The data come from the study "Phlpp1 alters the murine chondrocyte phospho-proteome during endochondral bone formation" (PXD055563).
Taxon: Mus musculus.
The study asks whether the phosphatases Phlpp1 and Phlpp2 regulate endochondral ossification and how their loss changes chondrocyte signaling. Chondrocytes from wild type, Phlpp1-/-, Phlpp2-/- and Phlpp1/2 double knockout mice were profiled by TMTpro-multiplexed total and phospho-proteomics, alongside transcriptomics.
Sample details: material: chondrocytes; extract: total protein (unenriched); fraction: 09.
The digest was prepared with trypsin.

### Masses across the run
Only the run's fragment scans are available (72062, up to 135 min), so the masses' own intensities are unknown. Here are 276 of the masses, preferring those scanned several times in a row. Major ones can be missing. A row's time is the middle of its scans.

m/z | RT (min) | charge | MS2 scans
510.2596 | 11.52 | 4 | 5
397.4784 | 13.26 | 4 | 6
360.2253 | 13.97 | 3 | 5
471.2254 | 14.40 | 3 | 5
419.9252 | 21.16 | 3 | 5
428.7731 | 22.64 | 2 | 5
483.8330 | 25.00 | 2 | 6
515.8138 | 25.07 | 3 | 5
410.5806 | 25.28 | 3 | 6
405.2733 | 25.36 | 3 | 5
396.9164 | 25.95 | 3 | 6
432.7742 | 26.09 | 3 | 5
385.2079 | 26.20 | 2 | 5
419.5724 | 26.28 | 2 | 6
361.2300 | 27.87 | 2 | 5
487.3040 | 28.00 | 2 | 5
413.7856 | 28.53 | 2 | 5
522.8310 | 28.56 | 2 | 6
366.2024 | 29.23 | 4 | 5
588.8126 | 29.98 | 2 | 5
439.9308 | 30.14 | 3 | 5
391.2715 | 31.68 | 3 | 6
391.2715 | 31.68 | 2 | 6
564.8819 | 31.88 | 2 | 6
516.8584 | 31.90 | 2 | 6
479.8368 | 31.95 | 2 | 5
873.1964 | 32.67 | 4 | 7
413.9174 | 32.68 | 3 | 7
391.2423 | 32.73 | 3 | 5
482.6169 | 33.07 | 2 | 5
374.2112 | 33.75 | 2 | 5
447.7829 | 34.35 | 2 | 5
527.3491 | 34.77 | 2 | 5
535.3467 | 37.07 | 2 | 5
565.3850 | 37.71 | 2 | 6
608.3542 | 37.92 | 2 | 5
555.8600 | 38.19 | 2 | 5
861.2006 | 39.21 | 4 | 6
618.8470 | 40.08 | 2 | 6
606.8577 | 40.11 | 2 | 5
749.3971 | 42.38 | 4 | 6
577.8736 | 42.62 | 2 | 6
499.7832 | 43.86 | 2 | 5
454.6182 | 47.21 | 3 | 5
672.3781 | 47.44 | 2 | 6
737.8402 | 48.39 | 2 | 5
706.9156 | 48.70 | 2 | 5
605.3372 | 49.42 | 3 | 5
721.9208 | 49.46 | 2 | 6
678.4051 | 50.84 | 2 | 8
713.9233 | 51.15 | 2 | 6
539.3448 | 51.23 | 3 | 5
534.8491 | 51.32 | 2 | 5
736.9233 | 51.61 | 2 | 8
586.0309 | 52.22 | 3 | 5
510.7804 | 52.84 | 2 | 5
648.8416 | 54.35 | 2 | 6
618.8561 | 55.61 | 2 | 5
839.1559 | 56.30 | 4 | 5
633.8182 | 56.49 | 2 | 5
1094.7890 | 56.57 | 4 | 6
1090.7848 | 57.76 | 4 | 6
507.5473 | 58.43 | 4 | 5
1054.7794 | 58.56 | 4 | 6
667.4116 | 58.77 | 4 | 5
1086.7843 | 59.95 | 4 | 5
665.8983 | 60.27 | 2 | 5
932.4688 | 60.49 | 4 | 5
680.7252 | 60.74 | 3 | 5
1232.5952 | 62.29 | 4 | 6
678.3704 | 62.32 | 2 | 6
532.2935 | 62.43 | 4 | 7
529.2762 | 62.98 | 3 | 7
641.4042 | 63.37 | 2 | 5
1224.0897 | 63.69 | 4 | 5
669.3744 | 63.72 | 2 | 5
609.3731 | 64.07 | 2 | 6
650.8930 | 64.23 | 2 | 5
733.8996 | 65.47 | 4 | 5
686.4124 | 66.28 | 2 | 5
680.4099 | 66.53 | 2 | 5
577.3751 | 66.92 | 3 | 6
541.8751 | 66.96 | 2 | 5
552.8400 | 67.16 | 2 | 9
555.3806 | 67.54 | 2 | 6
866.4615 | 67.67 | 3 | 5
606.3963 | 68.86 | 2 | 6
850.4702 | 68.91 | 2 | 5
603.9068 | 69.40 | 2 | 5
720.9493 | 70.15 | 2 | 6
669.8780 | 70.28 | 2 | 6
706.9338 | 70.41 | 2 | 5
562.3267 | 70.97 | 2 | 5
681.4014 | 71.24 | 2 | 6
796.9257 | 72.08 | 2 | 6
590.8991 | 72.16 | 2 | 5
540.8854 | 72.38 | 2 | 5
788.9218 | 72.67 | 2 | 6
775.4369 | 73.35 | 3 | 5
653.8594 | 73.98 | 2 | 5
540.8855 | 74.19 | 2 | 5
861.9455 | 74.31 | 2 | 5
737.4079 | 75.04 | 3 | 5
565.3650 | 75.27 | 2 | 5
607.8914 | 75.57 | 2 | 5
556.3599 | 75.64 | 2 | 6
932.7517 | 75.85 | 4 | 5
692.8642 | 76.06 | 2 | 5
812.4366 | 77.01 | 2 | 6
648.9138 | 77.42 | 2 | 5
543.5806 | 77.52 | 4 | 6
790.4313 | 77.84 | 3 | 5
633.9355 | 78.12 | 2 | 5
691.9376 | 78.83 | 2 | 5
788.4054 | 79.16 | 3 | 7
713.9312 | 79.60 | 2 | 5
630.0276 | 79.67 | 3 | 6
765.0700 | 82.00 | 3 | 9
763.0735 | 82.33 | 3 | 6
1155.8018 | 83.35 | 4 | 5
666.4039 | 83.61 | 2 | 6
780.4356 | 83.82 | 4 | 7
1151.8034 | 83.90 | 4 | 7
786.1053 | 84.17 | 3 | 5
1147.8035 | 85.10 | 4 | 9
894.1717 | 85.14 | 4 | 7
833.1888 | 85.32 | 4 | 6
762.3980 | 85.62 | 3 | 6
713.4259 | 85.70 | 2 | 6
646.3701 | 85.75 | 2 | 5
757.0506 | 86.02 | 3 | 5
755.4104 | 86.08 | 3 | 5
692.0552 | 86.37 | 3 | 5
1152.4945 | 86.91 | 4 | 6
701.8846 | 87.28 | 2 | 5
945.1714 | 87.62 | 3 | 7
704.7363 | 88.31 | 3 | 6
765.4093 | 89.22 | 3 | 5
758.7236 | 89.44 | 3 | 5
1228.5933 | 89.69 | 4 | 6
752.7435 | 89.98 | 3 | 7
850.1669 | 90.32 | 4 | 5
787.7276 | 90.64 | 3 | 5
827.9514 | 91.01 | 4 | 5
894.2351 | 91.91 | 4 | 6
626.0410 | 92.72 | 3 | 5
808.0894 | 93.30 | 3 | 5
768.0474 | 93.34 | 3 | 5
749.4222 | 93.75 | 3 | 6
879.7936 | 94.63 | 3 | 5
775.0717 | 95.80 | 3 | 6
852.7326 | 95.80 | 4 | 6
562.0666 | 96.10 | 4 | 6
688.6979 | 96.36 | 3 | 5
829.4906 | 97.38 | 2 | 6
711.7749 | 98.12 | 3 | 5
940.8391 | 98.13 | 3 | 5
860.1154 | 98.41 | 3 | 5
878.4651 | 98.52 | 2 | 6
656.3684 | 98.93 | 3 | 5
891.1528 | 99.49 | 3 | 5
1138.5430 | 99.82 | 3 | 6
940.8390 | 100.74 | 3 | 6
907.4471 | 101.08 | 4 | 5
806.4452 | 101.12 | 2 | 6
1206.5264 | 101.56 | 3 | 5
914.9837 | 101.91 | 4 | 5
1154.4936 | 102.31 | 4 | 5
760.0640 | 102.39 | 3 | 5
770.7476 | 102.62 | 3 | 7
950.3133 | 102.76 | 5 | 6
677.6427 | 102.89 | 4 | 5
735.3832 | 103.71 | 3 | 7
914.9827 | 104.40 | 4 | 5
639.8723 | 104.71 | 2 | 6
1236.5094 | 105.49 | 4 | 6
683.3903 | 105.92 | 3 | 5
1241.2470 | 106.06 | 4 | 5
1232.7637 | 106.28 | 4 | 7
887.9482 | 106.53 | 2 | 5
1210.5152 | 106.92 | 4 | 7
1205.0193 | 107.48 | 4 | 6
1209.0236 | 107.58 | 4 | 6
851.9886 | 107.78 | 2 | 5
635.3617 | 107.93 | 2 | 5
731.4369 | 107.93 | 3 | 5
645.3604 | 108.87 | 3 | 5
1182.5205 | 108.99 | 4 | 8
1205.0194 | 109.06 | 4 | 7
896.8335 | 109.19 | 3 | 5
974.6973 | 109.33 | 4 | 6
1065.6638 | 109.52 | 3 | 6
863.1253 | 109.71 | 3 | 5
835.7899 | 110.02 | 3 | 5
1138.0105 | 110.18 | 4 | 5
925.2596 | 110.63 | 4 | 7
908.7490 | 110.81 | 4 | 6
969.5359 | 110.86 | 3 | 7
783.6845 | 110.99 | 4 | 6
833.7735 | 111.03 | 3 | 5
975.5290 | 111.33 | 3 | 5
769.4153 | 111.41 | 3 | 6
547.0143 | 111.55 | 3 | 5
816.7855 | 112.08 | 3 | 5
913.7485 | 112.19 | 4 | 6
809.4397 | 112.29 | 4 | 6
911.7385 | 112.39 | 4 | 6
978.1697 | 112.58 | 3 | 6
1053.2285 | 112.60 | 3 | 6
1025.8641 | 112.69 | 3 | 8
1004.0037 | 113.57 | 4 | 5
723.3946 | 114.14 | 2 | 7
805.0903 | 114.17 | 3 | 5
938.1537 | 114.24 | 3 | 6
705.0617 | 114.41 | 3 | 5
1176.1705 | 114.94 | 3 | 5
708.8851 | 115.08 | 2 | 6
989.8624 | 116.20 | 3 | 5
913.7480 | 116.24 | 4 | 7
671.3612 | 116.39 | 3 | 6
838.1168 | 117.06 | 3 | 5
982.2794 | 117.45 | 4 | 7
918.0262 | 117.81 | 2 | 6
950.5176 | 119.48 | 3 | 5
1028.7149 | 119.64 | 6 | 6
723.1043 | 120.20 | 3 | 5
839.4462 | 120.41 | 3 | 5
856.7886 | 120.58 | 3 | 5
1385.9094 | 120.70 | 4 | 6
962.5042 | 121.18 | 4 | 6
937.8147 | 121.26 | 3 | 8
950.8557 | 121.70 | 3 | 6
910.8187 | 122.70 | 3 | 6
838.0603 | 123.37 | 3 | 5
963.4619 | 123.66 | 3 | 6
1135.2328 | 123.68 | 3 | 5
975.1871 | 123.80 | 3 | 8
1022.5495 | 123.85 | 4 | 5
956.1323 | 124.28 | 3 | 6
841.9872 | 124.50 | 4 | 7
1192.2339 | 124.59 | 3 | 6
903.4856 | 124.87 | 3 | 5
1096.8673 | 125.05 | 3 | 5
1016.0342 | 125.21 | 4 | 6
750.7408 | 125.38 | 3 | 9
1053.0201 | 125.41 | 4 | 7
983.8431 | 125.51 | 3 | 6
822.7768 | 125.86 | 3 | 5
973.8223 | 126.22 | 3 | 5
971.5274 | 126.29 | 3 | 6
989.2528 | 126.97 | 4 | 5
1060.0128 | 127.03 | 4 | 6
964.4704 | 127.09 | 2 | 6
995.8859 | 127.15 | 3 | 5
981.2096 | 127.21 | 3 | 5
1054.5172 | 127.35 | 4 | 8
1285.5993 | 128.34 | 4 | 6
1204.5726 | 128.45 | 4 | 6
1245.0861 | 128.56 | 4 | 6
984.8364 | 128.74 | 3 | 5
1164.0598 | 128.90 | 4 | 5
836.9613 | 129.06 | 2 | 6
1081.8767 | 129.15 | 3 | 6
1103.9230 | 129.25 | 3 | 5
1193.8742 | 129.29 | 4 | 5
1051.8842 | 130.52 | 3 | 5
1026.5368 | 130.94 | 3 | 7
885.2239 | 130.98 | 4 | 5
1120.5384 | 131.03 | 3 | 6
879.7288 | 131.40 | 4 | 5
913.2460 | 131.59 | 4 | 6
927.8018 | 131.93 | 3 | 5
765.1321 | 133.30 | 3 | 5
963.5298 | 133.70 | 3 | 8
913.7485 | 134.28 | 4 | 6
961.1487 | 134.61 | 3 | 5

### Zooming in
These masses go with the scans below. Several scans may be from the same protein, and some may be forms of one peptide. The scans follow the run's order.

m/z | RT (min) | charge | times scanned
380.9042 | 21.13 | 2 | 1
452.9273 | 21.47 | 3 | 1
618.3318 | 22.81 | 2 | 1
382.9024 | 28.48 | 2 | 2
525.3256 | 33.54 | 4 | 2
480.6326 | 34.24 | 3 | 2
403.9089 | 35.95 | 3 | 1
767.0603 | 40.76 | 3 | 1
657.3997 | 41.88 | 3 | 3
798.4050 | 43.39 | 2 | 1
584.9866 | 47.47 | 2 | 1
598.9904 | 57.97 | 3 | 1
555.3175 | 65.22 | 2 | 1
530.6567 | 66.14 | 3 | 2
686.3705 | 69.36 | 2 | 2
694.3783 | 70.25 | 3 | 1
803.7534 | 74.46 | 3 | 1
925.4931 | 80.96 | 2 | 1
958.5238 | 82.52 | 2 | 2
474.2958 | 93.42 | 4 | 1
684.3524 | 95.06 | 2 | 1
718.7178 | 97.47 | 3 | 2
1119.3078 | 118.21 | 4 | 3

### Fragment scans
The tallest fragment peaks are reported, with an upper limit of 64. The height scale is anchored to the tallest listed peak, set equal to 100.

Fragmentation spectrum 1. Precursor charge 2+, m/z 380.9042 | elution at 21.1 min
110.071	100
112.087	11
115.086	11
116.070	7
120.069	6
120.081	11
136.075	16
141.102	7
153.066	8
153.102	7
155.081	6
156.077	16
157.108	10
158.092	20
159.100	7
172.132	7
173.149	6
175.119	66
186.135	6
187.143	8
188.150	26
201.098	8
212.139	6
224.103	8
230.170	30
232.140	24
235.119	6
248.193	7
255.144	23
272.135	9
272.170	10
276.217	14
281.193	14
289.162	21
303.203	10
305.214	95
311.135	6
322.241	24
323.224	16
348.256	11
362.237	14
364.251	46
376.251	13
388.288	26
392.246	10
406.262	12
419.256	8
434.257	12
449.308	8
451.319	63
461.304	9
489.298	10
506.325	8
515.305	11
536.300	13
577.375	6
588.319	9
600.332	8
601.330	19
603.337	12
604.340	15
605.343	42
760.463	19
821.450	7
Sequence: unassigned

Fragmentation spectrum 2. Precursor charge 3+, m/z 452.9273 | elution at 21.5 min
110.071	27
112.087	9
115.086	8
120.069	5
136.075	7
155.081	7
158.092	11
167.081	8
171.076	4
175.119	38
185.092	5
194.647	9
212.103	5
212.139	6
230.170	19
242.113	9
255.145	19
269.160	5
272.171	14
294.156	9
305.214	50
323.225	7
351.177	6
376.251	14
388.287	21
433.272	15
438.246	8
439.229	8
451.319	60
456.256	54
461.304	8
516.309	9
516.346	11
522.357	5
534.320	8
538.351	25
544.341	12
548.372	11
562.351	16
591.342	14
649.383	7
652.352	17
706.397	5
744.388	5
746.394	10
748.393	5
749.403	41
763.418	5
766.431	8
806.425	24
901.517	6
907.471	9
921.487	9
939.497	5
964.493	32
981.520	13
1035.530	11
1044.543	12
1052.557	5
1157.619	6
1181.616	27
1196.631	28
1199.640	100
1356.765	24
Sequence: (tmtpro)-AGTGPGRPSPR
Estimated probability: 99%
Other contenders: none
Ions assigned: y1 (175.119); y2 (272.171); y4 (456.256); y7 (766.431); y10 (981.520); b1 (376.251); b2 (433.272); b3 (534.320); b4 (591.342); b7 (901.517); y1-NH3 (158.092); y2-NH3 (255.145); y4-H2O (438.246); y4-NH3 (439.229); y6-NH3 (652.352); y7-NH3 (749.403); y8-NH3 (806.425); y9-NH3 (907.471); y10-NH3 (964.493); b3-H2O (516.309); parent (1356.765); internal GPG (212.103); imm(R-NH3) (112.087); cleaved tag (305.214)

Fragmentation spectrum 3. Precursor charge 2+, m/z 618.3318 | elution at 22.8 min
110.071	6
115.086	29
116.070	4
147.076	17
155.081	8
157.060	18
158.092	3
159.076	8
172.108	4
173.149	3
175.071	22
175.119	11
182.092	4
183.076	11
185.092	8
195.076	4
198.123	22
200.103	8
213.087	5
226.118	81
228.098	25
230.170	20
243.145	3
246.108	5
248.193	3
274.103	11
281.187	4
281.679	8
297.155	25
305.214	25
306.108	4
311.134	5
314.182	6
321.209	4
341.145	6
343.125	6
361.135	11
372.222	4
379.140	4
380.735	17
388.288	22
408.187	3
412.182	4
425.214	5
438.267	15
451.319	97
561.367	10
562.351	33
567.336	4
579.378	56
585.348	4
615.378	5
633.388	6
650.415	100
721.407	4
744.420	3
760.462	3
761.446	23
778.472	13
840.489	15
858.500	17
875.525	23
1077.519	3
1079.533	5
Sequence: SSADPQAQK(tmtpro)
Estimated probability: 99%
Other contenders: none
Ions assigned: y1 (451.319); y2 (579.378); y3 (650.415); y4 (778.472); y5 (875.525); y5^2+ (438.267); b2 (175.071); b3 (246.108); b4 (361.135); y2-H2O (561.367); y2-NH3 (562.351); y3-NH3 (633.388); y4-H2O (760.462); y4-NH3 (761.446); y5-NH3 (858.500); b2-H2O (157.060); b3-H2O (228.098); b4-H2O (343.125); a2 (147.076); internal SA (159.076); internal QA-CO (172.108); internal DP-CO (185.092); internal PQ-CO (198.123); internal QA (200.103); internal DP (213.087); internal PQ (226.118); internal SAD (274.103); internal PQA (297.155); internal DPQ (341.145); internal ADPQ (412.182); internal PQAQ (425.214); cleaved tag (305.214)

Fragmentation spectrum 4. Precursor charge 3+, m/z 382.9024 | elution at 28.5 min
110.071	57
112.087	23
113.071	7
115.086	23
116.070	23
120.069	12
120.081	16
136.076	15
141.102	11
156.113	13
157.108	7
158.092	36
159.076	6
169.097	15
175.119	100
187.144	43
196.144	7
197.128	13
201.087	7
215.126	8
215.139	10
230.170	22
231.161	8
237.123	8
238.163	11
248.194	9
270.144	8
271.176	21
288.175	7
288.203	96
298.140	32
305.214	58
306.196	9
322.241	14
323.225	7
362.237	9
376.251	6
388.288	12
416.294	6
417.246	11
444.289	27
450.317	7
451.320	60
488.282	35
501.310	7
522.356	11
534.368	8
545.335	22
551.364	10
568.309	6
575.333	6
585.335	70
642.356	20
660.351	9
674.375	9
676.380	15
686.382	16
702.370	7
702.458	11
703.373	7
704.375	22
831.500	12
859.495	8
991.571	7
Sequence: (tmtpro)-RTPAEIR
Estimated probability: 99%
Other contenders: none
Ions assigned: y1 (175.119); y2 (288.203); y3 (417.246); y4 (488.282); y5 (585.335); y6 (686.382); b1^2+ (231.161); b5 (859.495); y1-H2O (157.108); y1-NH3 (158.092); y2-NH3 (271.176); y5-NH3 (568.309); b2-NH3 (545.335); a2 (534.368); a5 (831.500); internal TPA (270.144); internal PAE (298.140); imm(R-NH3) (112.087); cleaved tag (305.214)

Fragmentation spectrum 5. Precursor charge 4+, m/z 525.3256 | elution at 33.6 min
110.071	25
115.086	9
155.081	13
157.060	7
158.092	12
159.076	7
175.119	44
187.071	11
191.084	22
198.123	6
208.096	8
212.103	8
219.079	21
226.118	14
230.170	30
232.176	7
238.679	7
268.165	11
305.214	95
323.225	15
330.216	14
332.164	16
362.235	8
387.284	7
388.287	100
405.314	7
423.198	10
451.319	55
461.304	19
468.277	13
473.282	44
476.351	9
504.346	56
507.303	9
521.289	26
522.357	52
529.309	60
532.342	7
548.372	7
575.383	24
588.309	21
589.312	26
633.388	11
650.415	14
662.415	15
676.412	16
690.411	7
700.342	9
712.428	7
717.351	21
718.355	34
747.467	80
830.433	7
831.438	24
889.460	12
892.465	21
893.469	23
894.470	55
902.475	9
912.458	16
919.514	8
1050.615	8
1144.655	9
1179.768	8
Sequence: K(tmtpro)AASGEAK(tmtpro)PQAK(tmtpro)
Estimated probability: 80%
Other contenders: (tmtpro)-KAASGEAK(tmtpro)PQAK(tmtpro), probability 20%
The peaks do not settle the modification site.
Ions assigned, taking the likeliest candidate: y1 (451.319); y2 (522.357); y3 (650.415); y4 (747.467); y5 (1179.768); b2 (504.346); b3 (575.383); b4 (662.415); b7 (919.514); b8^2+ (676.412); y3-NH3 (633.388); a1 (405.314); a2 (476.351); internal GEAK(tmtpro) (690.411); cleaved tag (305.214)

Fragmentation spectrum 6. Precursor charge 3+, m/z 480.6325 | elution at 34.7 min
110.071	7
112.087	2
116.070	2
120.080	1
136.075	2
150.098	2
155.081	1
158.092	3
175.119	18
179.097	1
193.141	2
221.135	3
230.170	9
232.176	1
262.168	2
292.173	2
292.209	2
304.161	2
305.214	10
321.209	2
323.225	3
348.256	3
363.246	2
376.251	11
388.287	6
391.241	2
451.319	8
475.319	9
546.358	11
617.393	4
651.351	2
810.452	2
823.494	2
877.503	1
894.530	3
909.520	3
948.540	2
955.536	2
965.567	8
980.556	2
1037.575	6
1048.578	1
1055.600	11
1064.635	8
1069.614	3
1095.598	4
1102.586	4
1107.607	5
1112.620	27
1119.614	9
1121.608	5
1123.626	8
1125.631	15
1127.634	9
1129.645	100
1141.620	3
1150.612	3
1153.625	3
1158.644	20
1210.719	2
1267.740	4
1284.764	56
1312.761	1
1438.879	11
Sequence: (tmtpro)-AVAASK(tmtpro)ER
Estimated probability: 99%
Other contenders: none
Ions assigned: y1 (175.119); y2 (304.161); y4 (823.494); y5 (894.530); y6 (965.567); y7 (1064.635); b1 (376.251); b2 (475.319); b3 (546.358); b4 (617.393); y1-NH3 (158.092); y5-NH3 (877.503); y6-NH3 (948.540); a1 (348.256); imm(R-NH3) (112.087); cleaved tag (305.214)

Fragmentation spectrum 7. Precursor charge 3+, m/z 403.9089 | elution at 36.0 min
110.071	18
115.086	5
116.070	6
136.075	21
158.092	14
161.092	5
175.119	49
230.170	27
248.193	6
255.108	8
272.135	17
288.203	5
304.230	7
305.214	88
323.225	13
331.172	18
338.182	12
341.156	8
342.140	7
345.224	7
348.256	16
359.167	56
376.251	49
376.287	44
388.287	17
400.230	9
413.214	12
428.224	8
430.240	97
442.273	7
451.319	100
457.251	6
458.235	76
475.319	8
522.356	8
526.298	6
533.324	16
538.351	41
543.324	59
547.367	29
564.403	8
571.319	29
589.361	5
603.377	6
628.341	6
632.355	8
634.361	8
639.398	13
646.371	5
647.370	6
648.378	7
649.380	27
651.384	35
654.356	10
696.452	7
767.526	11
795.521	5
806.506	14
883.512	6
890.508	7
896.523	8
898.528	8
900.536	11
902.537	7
Sequence: RDSVLTSK(tmtpro)
Estimated probability: 99%
Other contenders: none
Ions assigned: y1 (451.319); y2 (538.351); y3 (639.398); b2 (272.135); b3 (359.167); b4 (458.235); b5 (571.319); b2-NH3 (255.108); b3-H2O (341.156); b3-NH3 (342.140); b6-H2O (654.356); a3 (331.172); a4 (430.240); a5 (543.324); cleaved tag (305.214)

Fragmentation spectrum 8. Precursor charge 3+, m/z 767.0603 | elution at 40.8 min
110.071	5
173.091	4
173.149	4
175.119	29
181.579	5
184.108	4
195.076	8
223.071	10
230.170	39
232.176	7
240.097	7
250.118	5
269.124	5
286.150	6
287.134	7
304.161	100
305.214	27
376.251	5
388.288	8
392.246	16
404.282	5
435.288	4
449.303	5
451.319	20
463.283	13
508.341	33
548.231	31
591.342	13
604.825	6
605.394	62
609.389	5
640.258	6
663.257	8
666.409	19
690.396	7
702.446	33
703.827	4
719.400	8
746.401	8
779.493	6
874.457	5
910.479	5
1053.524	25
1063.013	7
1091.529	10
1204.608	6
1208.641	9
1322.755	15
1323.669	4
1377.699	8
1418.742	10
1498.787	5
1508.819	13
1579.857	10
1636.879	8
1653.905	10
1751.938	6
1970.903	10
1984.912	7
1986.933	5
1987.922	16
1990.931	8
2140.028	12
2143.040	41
Sequence: (tmtpro)-SAQQQEDIK(tmtpro)DEDER
Estimated probability: 99%
Other contenders: none
Ions assigned: y1 (175.119); y2 (304.161); y4 (548.231); y5 (663.257); y7 (1208.641); y7^2+ (604.825); y8 (1323.669); b1 (392.246); b2 (463.283); b3 (591.342); b4 (719.400); b7 (1091.529); b8 (1204.608); b10 (1751.938); y2-H2O (286.150); y2-NH3 (287.134); a2 (435.288); cleaved tag (305.214)

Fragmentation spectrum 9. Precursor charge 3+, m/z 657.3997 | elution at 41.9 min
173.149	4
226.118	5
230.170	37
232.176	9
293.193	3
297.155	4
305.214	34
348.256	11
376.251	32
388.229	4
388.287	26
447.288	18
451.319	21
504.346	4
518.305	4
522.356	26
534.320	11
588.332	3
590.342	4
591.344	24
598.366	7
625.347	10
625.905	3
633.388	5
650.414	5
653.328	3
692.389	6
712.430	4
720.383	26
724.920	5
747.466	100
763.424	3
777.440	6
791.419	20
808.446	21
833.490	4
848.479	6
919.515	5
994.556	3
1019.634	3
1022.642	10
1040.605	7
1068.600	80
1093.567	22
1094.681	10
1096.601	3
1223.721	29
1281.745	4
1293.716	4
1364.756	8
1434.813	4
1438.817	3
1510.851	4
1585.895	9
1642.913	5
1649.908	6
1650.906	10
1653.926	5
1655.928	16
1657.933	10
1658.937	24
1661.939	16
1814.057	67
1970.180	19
Sequence: (tmtpro)-AASGEAK(tmtpro)PQAK(tmtpro)
Estimated probability: 99%
Other contenders: none
Ions assigned: y1 (451.319); y2 (522.356); y3 (650.414); y4 (747.466); y6^2+ (625.905); b1 (376.251); b2 (447.288); b3 (534.320); b4 (591.344); b5 (720.383); b6 (791.419); b7 (1223.721); b9^2+ (724.920); y2-H2O (504.346); y3-NH3 (633.388); a1 (348.256); a5 (692.389); a6 (763.424); parent (1970.180); internal PQA (297.155); cleaved tag (305.214)

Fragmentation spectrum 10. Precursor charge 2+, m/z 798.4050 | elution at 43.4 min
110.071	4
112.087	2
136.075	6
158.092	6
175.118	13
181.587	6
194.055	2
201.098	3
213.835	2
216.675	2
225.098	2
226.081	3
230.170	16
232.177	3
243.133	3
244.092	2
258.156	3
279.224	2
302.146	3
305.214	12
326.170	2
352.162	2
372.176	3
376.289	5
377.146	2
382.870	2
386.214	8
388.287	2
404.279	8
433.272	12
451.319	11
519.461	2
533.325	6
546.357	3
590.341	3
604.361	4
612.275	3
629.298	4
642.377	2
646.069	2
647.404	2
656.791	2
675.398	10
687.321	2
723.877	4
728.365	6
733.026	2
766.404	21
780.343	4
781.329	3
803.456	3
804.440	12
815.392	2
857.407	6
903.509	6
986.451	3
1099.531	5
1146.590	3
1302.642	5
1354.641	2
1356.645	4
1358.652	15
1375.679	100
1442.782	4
Sequence: (tmtpro)-QIEEVNEQM(ox)R
Estimated probability: 99%
Other contenders: none
Ions assigned: y1 (175.118); b1 (433.272); b2 (546.357); b3 (675.398); b4 (804.440); b5 (903.509); b7 (1146.590); y1-NH3 (158.092); y2-CH4SO (258.156); y3-CH4SO (386.214); y5-CH4SO (629.298); y6-CH4SO (728.365); y7-CH4SO (857.407); y8-CH4SO (986.451); y9-CH4SO (1099.531); a3 (647.404); parent-CH4SO^2+ (766.404); imm(R-NH3) (112.087); cleaved tag (305.214)

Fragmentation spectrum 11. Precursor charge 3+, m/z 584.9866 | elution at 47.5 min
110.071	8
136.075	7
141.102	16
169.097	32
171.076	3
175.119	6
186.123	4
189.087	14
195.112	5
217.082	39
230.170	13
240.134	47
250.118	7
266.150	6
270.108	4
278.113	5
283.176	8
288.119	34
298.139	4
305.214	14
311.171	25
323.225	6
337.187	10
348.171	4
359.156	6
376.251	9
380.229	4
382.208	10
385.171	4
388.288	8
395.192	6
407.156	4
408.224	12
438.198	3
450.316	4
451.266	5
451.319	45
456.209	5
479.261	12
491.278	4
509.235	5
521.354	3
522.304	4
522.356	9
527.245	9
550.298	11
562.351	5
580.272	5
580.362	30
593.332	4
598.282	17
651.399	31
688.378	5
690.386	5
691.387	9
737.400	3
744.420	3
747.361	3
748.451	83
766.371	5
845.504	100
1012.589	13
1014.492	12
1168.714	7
Sequence: SEAAPAAPAAAPPAEK(tmtpro)
Estimated probability: 99%
Other contenders: none
Ions assigned: y1 (451.319); y2 (580.362); y3 (651.399); y4 (748.451); y5 (845.504); b2 (217.082); b3 (288.119); b4 (359.156); b5 (456.209); b6 (527.245); b7 (598.282); b9 (766.371); y2-H2O (562.351); b3-H2O (270.108); b5-H2O (438.198); b6-H2O (509.235); b7-H2O (580.272); a2 (189.087); internal AP-CO (141.102); internal AP (169.097); internal PP (195.112); internal AAP (240.134); internal APP (266.150); internal PAE (298.139); internal AAPA (311.171); internal PAAP (337.187); internal PPAE (395.192); internal PAAPA (408.224); internal PAAPAA (479.261); cleaved tag (305.214)

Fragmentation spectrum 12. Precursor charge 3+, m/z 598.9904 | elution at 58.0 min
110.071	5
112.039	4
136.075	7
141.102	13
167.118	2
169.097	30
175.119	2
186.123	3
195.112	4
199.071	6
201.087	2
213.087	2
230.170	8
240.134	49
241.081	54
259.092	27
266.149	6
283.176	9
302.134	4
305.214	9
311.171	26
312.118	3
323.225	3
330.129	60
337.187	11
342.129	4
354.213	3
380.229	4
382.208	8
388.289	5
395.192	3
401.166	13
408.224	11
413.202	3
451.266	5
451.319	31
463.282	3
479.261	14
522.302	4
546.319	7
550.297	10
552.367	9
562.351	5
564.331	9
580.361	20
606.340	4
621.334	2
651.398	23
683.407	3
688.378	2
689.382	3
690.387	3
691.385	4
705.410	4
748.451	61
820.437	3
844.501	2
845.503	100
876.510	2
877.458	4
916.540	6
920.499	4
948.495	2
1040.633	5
Relative to scan 11, this peptide measures about 42.01 Da heavier. Shared peaks include that scan's y1, y2, y3, y4 and y5. Shifted by that mass: that scan's b2 to 259.092, b3 to 330.129, b4 to 401.166.
Sequence: (ac)-SEAAPAAPAAAPPAEK(tmtpro)
Estimated probability: 99%
Other contenders: none
Ions assigned: y1 (451.319); y2 (580.361); y3 (651.398); y4 (748.451); y5 (845.503); y6 (916.540); b2 (259.092); b3 (330.129); b4 (401.166); y2-H2O (562.351); y12-NH3^2+ (689.382); b2-H2O (241.081); b3-H2O (312.118); a3 (302.134); internal AP-CO (141.102); internal PP-CO (167.118); internal AP (169.097); internal PP (195.112); internal EA (201.087); internal AAP (240.134); internal APP (266.149); internal AAPA (311.171); internal PAAP (337.187); internal PPAE (395.192); internal PAAPA (408.224); internal PAAPAA (479.261); cleaved tag (305.214)

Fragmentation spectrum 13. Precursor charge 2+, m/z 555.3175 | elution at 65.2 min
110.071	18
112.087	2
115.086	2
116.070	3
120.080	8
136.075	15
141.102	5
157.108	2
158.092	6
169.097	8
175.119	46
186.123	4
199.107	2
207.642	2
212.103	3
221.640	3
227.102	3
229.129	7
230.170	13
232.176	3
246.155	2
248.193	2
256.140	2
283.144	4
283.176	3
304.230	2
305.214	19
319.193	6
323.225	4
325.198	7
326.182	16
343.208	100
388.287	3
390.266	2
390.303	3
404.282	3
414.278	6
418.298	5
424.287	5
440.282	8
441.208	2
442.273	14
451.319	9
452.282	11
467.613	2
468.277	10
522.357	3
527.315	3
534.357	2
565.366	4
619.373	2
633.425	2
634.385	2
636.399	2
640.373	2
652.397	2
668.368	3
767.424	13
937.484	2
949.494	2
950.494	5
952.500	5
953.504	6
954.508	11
Sequence: (tmtpro)-FLSDPAR
Estimated probability: 98%
Other contenders: none
Ions assigned: y1 (175.119); y2 (246.155); y3 (343.208); b1 (452.282); b2 (565.366); b3 (652.397); b4 (767.424); y1-H2O (157.108); y1-NH3 (158.092); y2-NH3 (229.129); y3-H2O (325.198); y3-NH3 (326.182); y4-NH3 (441.208); b3-H2O (634.385); a1 (424.287); internal PA-CO (141.102); internal PA (169.097); imm(R-NH3) (112.087); imm(F) (120.080); cleaved tag (305.214)

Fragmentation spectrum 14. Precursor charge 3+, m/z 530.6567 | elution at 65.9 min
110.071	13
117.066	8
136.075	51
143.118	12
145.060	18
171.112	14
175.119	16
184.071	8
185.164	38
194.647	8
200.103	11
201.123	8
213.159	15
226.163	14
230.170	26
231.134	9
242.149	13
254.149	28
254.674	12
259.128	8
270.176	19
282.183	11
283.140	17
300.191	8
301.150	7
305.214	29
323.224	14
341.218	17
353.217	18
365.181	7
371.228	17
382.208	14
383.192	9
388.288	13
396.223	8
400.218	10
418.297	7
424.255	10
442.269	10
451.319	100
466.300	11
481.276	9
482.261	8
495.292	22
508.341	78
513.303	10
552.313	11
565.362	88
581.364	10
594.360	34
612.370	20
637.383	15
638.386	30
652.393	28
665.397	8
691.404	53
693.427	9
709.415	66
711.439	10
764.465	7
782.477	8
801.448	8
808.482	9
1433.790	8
Sequence: VLQATVVAVGSGGK(tmtpro)
Estimated probability: 98%
Other contenders: none
Ions assigned: y1 (451.319); y1^2+ (226.163); y2 (508.341); y2^2+ (254.674); y3 (565.362); y4 (652.393); y5 (709.415); y6 (808.482); b2 (213.159); b3 (341.218); b5 (513.303); b6 (612.370); b7 (711.439); b8 (782.477); y5-H2O (691.404); b5-H2O (495.292); b6-H2O (594.360); b7-H2O (693.427); b8-H2O (764.465); a2 (185.164); internal GS-CO (117.066); internal VA-CO (143.118); internal GS (145.060); internal VA (171.112); internal QA (200.103); internal TV (201.123); internal LQ (242.149); internal TVV-H2O (282.183); internal QAT-H2O (283.140); internal TVV (300.191); internal QAT (301.150); internal ATVV (371.228); internal QATV (400.218); cleaved tag (305.214)

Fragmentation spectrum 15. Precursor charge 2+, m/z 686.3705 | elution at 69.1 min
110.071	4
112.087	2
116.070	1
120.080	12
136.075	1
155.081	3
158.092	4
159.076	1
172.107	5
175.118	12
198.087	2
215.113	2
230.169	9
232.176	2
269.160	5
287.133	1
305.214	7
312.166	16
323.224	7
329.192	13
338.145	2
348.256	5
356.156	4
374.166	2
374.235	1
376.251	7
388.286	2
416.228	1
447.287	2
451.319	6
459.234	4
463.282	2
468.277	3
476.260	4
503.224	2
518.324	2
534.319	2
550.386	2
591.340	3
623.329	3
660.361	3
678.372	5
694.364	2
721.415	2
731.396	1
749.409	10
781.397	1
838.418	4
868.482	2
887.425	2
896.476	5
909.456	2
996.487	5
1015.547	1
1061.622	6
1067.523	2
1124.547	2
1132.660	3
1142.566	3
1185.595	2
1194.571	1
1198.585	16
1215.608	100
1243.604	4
Sequence: (tmtpro)-ASAGSAFFPGR
Estimated probability: 99%
Other contenders: none
Ions assigned: y1 (175.118); y3 (329.192); y4 (476.260); y5 (623.329); y5^2+ (312.166); y6 (694.364); y7 (781.397); y8 (838.418); y9 (909.456); y10 (996.487); b1 (376.251); b2 (463.282); b3 (534.319); b4 (591.340); b5 (678.372); b6 (749.409); b7 (896.476); y1-NH3 (158.092); y2-NH3 (215.113); y4-NH3 (459.234); b5-H2O (660.361); b6-H2O (731.396); a1 (348.256); a6 (721.415); a7 (868.482); internal AGSA (287.133); imm(R-NH3) (112.087); imm(F) (120.080); cleaved tag (305.214)

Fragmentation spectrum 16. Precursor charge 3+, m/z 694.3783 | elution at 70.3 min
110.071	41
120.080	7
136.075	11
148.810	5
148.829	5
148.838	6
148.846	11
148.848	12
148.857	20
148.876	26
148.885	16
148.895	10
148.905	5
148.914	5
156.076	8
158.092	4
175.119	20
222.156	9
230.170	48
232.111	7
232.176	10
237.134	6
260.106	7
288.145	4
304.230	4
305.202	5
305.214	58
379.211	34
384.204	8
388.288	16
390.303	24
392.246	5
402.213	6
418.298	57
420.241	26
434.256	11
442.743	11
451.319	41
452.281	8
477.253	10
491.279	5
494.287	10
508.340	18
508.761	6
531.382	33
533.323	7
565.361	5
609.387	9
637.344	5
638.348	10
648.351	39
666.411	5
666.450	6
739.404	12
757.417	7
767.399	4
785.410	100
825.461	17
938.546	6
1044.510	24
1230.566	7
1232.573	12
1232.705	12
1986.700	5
Sequence: (tmtpro)-DLN(deam)HVC(cam)VISETGK(tmtpro)
Estimated probability: 99%
Other contenders: none
Ions assigned: y1 (451.319); y2 (508.340); y3 (609.387); y3^2+ (305.202); y5 (825.461); y6 (938.546); b1 (420.241); b2 (533.323); b3 (648.351); b4 (785.410); b5^2+ (442.743); b6 (1044.510); b4-H2O (767.399); b4-H2O^2+ (384.204); a1 (392.246); a4 (757.417); imm(H) (110.071); cleaved tag (305.214)

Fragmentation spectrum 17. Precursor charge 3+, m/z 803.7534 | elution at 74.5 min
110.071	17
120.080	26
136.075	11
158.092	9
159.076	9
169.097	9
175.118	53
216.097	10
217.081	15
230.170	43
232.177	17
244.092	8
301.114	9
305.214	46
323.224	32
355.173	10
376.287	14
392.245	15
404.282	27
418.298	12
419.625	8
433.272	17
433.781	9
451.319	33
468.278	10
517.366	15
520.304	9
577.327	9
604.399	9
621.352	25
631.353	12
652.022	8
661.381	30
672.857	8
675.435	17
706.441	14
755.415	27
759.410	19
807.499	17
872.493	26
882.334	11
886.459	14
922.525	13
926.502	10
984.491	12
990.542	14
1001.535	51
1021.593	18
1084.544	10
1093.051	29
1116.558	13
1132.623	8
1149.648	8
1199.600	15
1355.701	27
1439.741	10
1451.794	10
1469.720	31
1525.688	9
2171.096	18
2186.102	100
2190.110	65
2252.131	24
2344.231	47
Sequence: (tmtpro)-VLSAAEDRM(ox)DELGAGIAQSR
Estimated probability: 95%
Other contenders: none
Ions assigned: y1 (175.118); y6 (631.353); y8 (759.410); y9 (872.493); y10 (1001.535); y11 (1116.558); b1 (404.282); b2 (517.366); b3 (604.399); b4 (675.435); b7 (990.542); y1-NH3 (158.092); y12-CH4SO (1199.600); y13-CH4SO (1355.701); a1 (376.287); cleaved tag (305.214)

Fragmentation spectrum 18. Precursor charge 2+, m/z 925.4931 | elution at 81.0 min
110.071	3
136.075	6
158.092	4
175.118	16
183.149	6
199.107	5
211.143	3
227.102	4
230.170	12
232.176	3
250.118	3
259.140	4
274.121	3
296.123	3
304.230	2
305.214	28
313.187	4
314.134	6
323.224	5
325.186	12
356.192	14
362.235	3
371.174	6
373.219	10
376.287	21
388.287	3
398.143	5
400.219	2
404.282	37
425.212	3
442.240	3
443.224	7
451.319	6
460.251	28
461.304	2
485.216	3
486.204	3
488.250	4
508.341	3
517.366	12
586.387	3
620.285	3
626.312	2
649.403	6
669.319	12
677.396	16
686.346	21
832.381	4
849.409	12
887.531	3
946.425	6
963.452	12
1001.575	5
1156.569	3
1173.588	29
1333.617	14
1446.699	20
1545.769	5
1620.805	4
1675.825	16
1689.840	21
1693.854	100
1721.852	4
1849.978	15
Sequence: (tmtpro)-VLC(cam)PINYPESPTR
Estimated probability: 99%
Other contenders: none
Ions assigned: y1 (175.118); y3 (373.219); y4 (460.251); y6 (686.346); y7 (849.409); y7^2+ (425.212); y8 (963.452); y10 (1173.588); y11 (1333.617); y12 (1446.699); b1 (404.282); b2 (517.366); b3 (677.396); b5 (887.531); b6 (1001.575); y1-NH3 (158.092); y2-NH3 (259.140); y3-NH3 (356.192); y4-H2O (442.240); y4-NH3 (443.224); y6-NH3 (669.319); y7-NH3 (832.381); y8-NH3 (946.425); y10-NH3 (1156.569); a1 (376.287); a3 (649.403); parent (1849.978); internal PI-CO (183.149); internal PT (199.107); internal PI (211.143); internal PE (227.102); internal LC(cam) (274.121); internal PES-H2O (296.123); internal PES (314.134); internal PIN (325.186); internal LC(cam)P (371.174); internal C(cam)PIN (485.216); internal PINY (488.250); imm(Y) (136.075); cleaved tag (305.214)

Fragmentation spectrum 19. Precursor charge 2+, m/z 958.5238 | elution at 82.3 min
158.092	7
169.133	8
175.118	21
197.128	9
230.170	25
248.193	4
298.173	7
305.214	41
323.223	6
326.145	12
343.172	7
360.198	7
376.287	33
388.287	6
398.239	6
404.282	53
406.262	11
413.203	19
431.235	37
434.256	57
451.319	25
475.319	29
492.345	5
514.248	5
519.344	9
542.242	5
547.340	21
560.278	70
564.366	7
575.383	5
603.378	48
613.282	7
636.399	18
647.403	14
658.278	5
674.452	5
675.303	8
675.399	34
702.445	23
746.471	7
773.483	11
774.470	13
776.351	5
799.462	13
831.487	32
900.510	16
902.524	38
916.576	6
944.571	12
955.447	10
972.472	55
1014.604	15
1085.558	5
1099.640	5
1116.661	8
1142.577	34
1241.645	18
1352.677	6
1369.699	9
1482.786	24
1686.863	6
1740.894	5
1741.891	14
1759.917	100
Sequence: (tmtpro)-ELQVGIPVTDEAGQR
Estimated probability: 99%
Other contenders: none
Ions assigned: y1 (175.118); y3 (360.198); y4 (431.235); y5 (560.278); y6 (675.303); y7 (776.351); y9 (972.472); y10 (1085.558); y11 (1142.577); y12 (1241.645); y13 (1369.699); y14 (1482.786); b1 (434.256); b2 (547.340); b3 (675.399); b4 (774.470); b5 (831.487); b6 (944.571); y1-NH3 (158.092); y3-NH3 (343.172); y6-NH3 (658.278); y9-NH3 (955.447); y13-NH3 (1352.677); a1 (406.262); a2 (519.344); a3 (647.403); a4 (746.471); a6 (916.576); internal PV-CO (169.133); internal PV (197.128); internal PVT (298.173); internal LQVG (398.239); internal PVTD (413.203); internal PVTDE (542.242); internal PVTDEA (613.282); cleaved tag (305.214)

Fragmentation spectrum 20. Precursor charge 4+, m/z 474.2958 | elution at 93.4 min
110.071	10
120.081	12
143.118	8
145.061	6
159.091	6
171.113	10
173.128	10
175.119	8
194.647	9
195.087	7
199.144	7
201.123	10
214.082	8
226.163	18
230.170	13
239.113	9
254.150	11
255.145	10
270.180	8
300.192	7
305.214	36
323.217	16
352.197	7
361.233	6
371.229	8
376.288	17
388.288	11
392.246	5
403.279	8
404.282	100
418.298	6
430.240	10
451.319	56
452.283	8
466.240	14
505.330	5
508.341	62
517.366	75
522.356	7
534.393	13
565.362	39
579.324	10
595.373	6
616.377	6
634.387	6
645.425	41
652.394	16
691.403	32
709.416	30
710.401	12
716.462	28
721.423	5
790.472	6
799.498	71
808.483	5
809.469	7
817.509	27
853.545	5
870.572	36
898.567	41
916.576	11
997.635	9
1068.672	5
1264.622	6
Relative to scan 14, the neutral mass is about 304.21 Da heavier. Recurring here: that scan's y1, y1^2+, y2, y3, y4, y5 and y6. Shifted by that mass: that scan's b2 to 517.366, b3 to 645.425, b5 to 817.509, b6 to 916.576.
Sequence: (tmtpro)-VLQATVVAVGSGGK(tmtpro)
Estimated probability: 99%
Other contenders: none
Ions assigned: y1 (451.319); y1^2+ (226.163); y2 (508.341); y3 (565.362); y4 (652.394); y5 (709.416); y6 (808.483); b1 (404.282); b2 (517.366); b3 (645.425); b4 (716.462); b5 (817.509); b6 (916.576); y4-H2O (634.387); y5-H2O (691.403); y6-H2O (790.472); b5-H2O (799.498); b6-H2O (898.567); b7-H2O (997.635); b8-H2O (1068.672); a1 (376.288); internal VA-CO (143.118); internal GS (145.061); internal VA (171.113); internal TV-CO (173.128); internal VV (199.144); internal TV (201.123); internal VVA (270.180); internal TVV (300.192); internal ATVV (371.229); cleaved tag (305.214)

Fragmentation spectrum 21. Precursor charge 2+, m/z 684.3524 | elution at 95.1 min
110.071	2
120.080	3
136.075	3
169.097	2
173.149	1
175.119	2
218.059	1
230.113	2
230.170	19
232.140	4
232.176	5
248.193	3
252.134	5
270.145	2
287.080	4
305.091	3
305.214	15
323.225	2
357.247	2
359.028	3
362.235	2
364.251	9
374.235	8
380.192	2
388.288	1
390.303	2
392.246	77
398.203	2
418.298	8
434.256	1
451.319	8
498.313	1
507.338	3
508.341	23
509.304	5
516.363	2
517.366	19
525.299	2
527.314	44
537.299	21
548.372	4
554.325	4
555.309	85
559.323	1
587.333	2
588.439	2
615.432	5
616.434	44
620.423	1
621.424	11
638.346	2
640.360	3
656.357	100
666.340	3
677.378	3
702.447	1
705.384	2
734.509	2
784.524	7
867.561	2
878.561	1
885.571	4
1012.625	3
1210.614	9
Sequence: not identified
Part of the spectrum fits: (tmtpro)-LVVPATQC(cam)GSLIGK(tmtpro), 3+, precursor 684.41. Ions: y1 (451.319); y2 (508.341); b2 (517.366); b3 (616.434); y3 (621.424); y4 (734.509); b5 (784.524); y6 (878.561); b6 (885.571)

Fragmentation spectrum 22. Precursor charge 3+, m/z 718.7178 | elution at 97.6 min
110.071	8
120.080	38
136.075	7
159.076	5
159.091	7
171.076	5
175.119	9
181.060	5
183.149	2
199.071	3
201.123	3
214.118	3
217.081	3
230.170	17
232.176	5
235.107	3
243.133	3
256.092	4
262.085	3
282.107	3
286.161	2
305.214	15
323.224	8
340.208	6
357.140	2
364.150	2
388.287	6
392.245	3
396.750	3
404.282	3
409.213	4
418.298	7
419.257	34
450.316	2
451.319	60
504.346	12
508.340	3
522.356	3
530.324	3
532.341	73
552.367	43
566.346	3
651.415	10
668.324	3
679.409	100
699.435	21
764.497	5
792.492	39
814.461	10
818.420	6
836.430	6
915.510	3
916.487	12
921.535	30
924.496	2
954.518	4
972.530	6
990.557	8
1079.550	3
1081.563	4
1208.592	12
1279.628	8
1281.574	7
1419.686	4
Sequence: (tmtpro)-NIFIEC(cam)TGTDFTK(tmtpro)
Estimated probability: 99%
Other contenders: none
Ions assigned: y1 (451.319); y2 (552.367); y3 (699.435); y4 (814.461); y5 (915.510); y6 (972.530); b1 (419.257); b2 (532.341); b3 (679.409); b4 (792.492); b5 (921.535); b6 (1081.563); y6-H2O (954.518); a2 (504.346); a3 (651.415); a4 (764.497); internal TG (159.076); internal TD-H2O (199.071); internal TD (217.081); internal IE (243.133); internal C(cam)T (262.085); internal TDF (364.150); imm(F) (120.080); cleaved tag (305.214)

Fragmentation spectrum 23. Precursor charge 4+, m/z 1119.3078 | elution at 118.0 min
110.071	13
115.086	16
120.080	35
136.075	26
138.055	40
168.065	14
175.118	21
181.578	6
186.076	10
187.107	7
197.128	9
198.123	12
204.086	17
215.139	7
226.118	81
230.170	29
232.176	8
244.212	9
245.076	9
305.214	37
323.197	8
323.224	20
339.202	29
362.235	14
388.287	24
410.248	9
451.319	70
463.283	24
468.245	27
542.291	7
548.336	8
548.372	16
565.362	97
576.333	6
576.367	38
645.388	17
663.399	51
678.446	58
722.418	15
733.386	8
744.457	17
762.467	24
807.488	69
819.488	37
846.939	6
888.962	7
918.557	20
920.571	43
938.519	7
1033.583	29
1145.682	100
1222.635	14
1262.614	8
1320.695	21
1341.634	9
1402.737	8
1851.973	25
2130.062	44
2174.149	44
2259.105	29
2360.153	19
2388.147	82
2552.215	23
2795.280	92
Sequence: (tmtpro)-GTISVGVDATDLFDRYDEEYEDVSGSGFPQIEINK(tmtpro)
Estimated probability: 99%
Other contenders: none
Ions assigned: y1 (451.319); y2 (565.362); y3 (678.446); y4 (807.488); y5 (920.571); y7 (1145.682); b1 (362.235); b2 (463.283); b3 (576.367); b4 (663.399); b5 (762.467); b6 (819.488); b7 (918.557); b8 (1033.583); b11 (1320.695); b15 (1851.973); b17 (2130.062); b18 (2259.105); b19 (2388.147); b22 (2795.280); y2-NH3 (548.336); b4-H2O (645.388); b5-H2O (744.457); a3 (548.372); a19 (2360.153); internal SV (187.107); internal TI-H2O (197.128); internal PQ-CO (198.123); internal TI (215.139); internal PQ (226.118); internal DE (245.076); internal PQI (339.202); internal PQIE (468.245); imm(F) (120.080); imm(Y) (136.075); cleaved tag (305.214)

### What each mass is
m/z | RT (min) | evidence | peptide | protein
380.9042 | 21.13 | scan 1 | not assigned | -
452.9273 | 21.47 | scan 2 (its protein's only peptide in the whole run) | (tmtpro)-AGTGPGRPSPR | Psrc1 (rests on one peptide)
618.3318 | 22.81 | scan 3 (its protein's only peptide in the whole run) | SSADPQAQK(tmtpro) | Hspa14 (rests on one peptide)
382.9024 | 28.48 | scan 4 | (tmtpro)-RTPAEIR | Dnajc11
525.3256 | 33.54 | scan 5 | K(tmtpro)AASGEAK(tmtpro)PQAK(tmtpro) (site uncertain) | H1-2
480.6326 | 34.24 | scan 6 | (tmtpro)-AVAASK(tmtpro)ER | H1-2 (or a close relative)
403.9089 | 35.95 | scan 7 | RDSVLTSK(tmtpro) | Dnajc8
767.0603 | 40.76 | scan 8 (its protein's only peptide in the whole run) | (tmtpro)-SAQQQEDIK(tmtpro)DEDER | Faf1 (rests on one peptide)
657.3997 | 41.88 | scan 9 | (tmtpro)-AASGEAK(tmtpro)PQAK(tmtpro) | H1-2
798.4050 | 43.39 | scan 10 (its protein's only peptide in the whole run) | (tmtpro)-QIEEVNEQM(ox)R | Dnajc2 (rests on one peptide)
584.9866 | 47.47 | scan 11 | SEAAPAAPAAAPPAEK(tmtpro) | H1-2
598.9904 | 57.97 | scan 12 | (ac)-SEAAPAAPAAAPPAEK(tmtpro) | H1-2
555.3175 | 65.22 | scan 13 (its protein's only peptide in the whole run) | (tmtpro)-FLSDPAR | Mettl2 (rests on one peptide)
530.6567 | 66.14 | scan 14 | VLQATVVAVGSGGK(tmtpro) | Hspe1
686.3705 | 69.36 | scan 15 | (tmtpro)-ASAGSAFFPGR | Farsb
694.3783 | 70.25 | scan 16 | (tmtpro)-DLN(deam)HVC(cam)VISETGK(tmtpro) | Hprt1
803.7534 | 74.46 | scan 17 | (tmtpro)-VLSAAEDRM(ox)DELGAGIAQSR | Trim47
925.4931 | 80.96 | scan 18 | (tmtpro)-VLC(cam)PINYPESPTR | Trim47
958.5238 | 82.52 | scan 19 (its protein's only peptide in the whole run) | (tmtpro)-ELQVGIPVTDEAGQR | Sfxn3 (rests on one peptide)
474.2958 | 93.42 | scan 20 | (tmtpro)-VLQATVVAVGSGGK(tmtpro) | Hspe1
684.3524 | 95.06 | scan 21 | not assigned | -
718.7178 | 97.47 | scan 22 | (tmtpro)-NIFIEC(cam)TGTDFTK(tmtpro) | Farsb
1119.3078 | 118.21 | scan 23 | (tmtpro)-GTISVGVDATDLFDRYDEEYEDVSGSGFPQIEINK(tmtpro) | Dnajc11

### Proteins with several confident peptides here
- Scans 4 and 23: 2 peptides of DnaJ homolog subfamily C member 11 (Dnajc11, Q5U458). These scans cover residues 98-104 and 127-161 of its 559 residues.
- Scans 5, 6, 9, 11 and 12: 4 peptides of Histone H1.2 (H1-2, P15864). These scans cover residues 2-17, 47-54 and 110-121 of its 212 residues. 1 of the peptides could also come from a close relative.
- Scans 15 and 22: 2 peptides of Phenylalanine--tRNA ligase beta subunit (Farsb, Q9WUA2). These scans cover residues 250-262 and 537-547 of its 589 residues.
- Scans 17 and 18: 2 peptides of E3 ubiquitin-protein ligase TRIM47 (Trim47, Q8C0E3). These scans cover residues 235-254 and 455-467 of its 641 residues.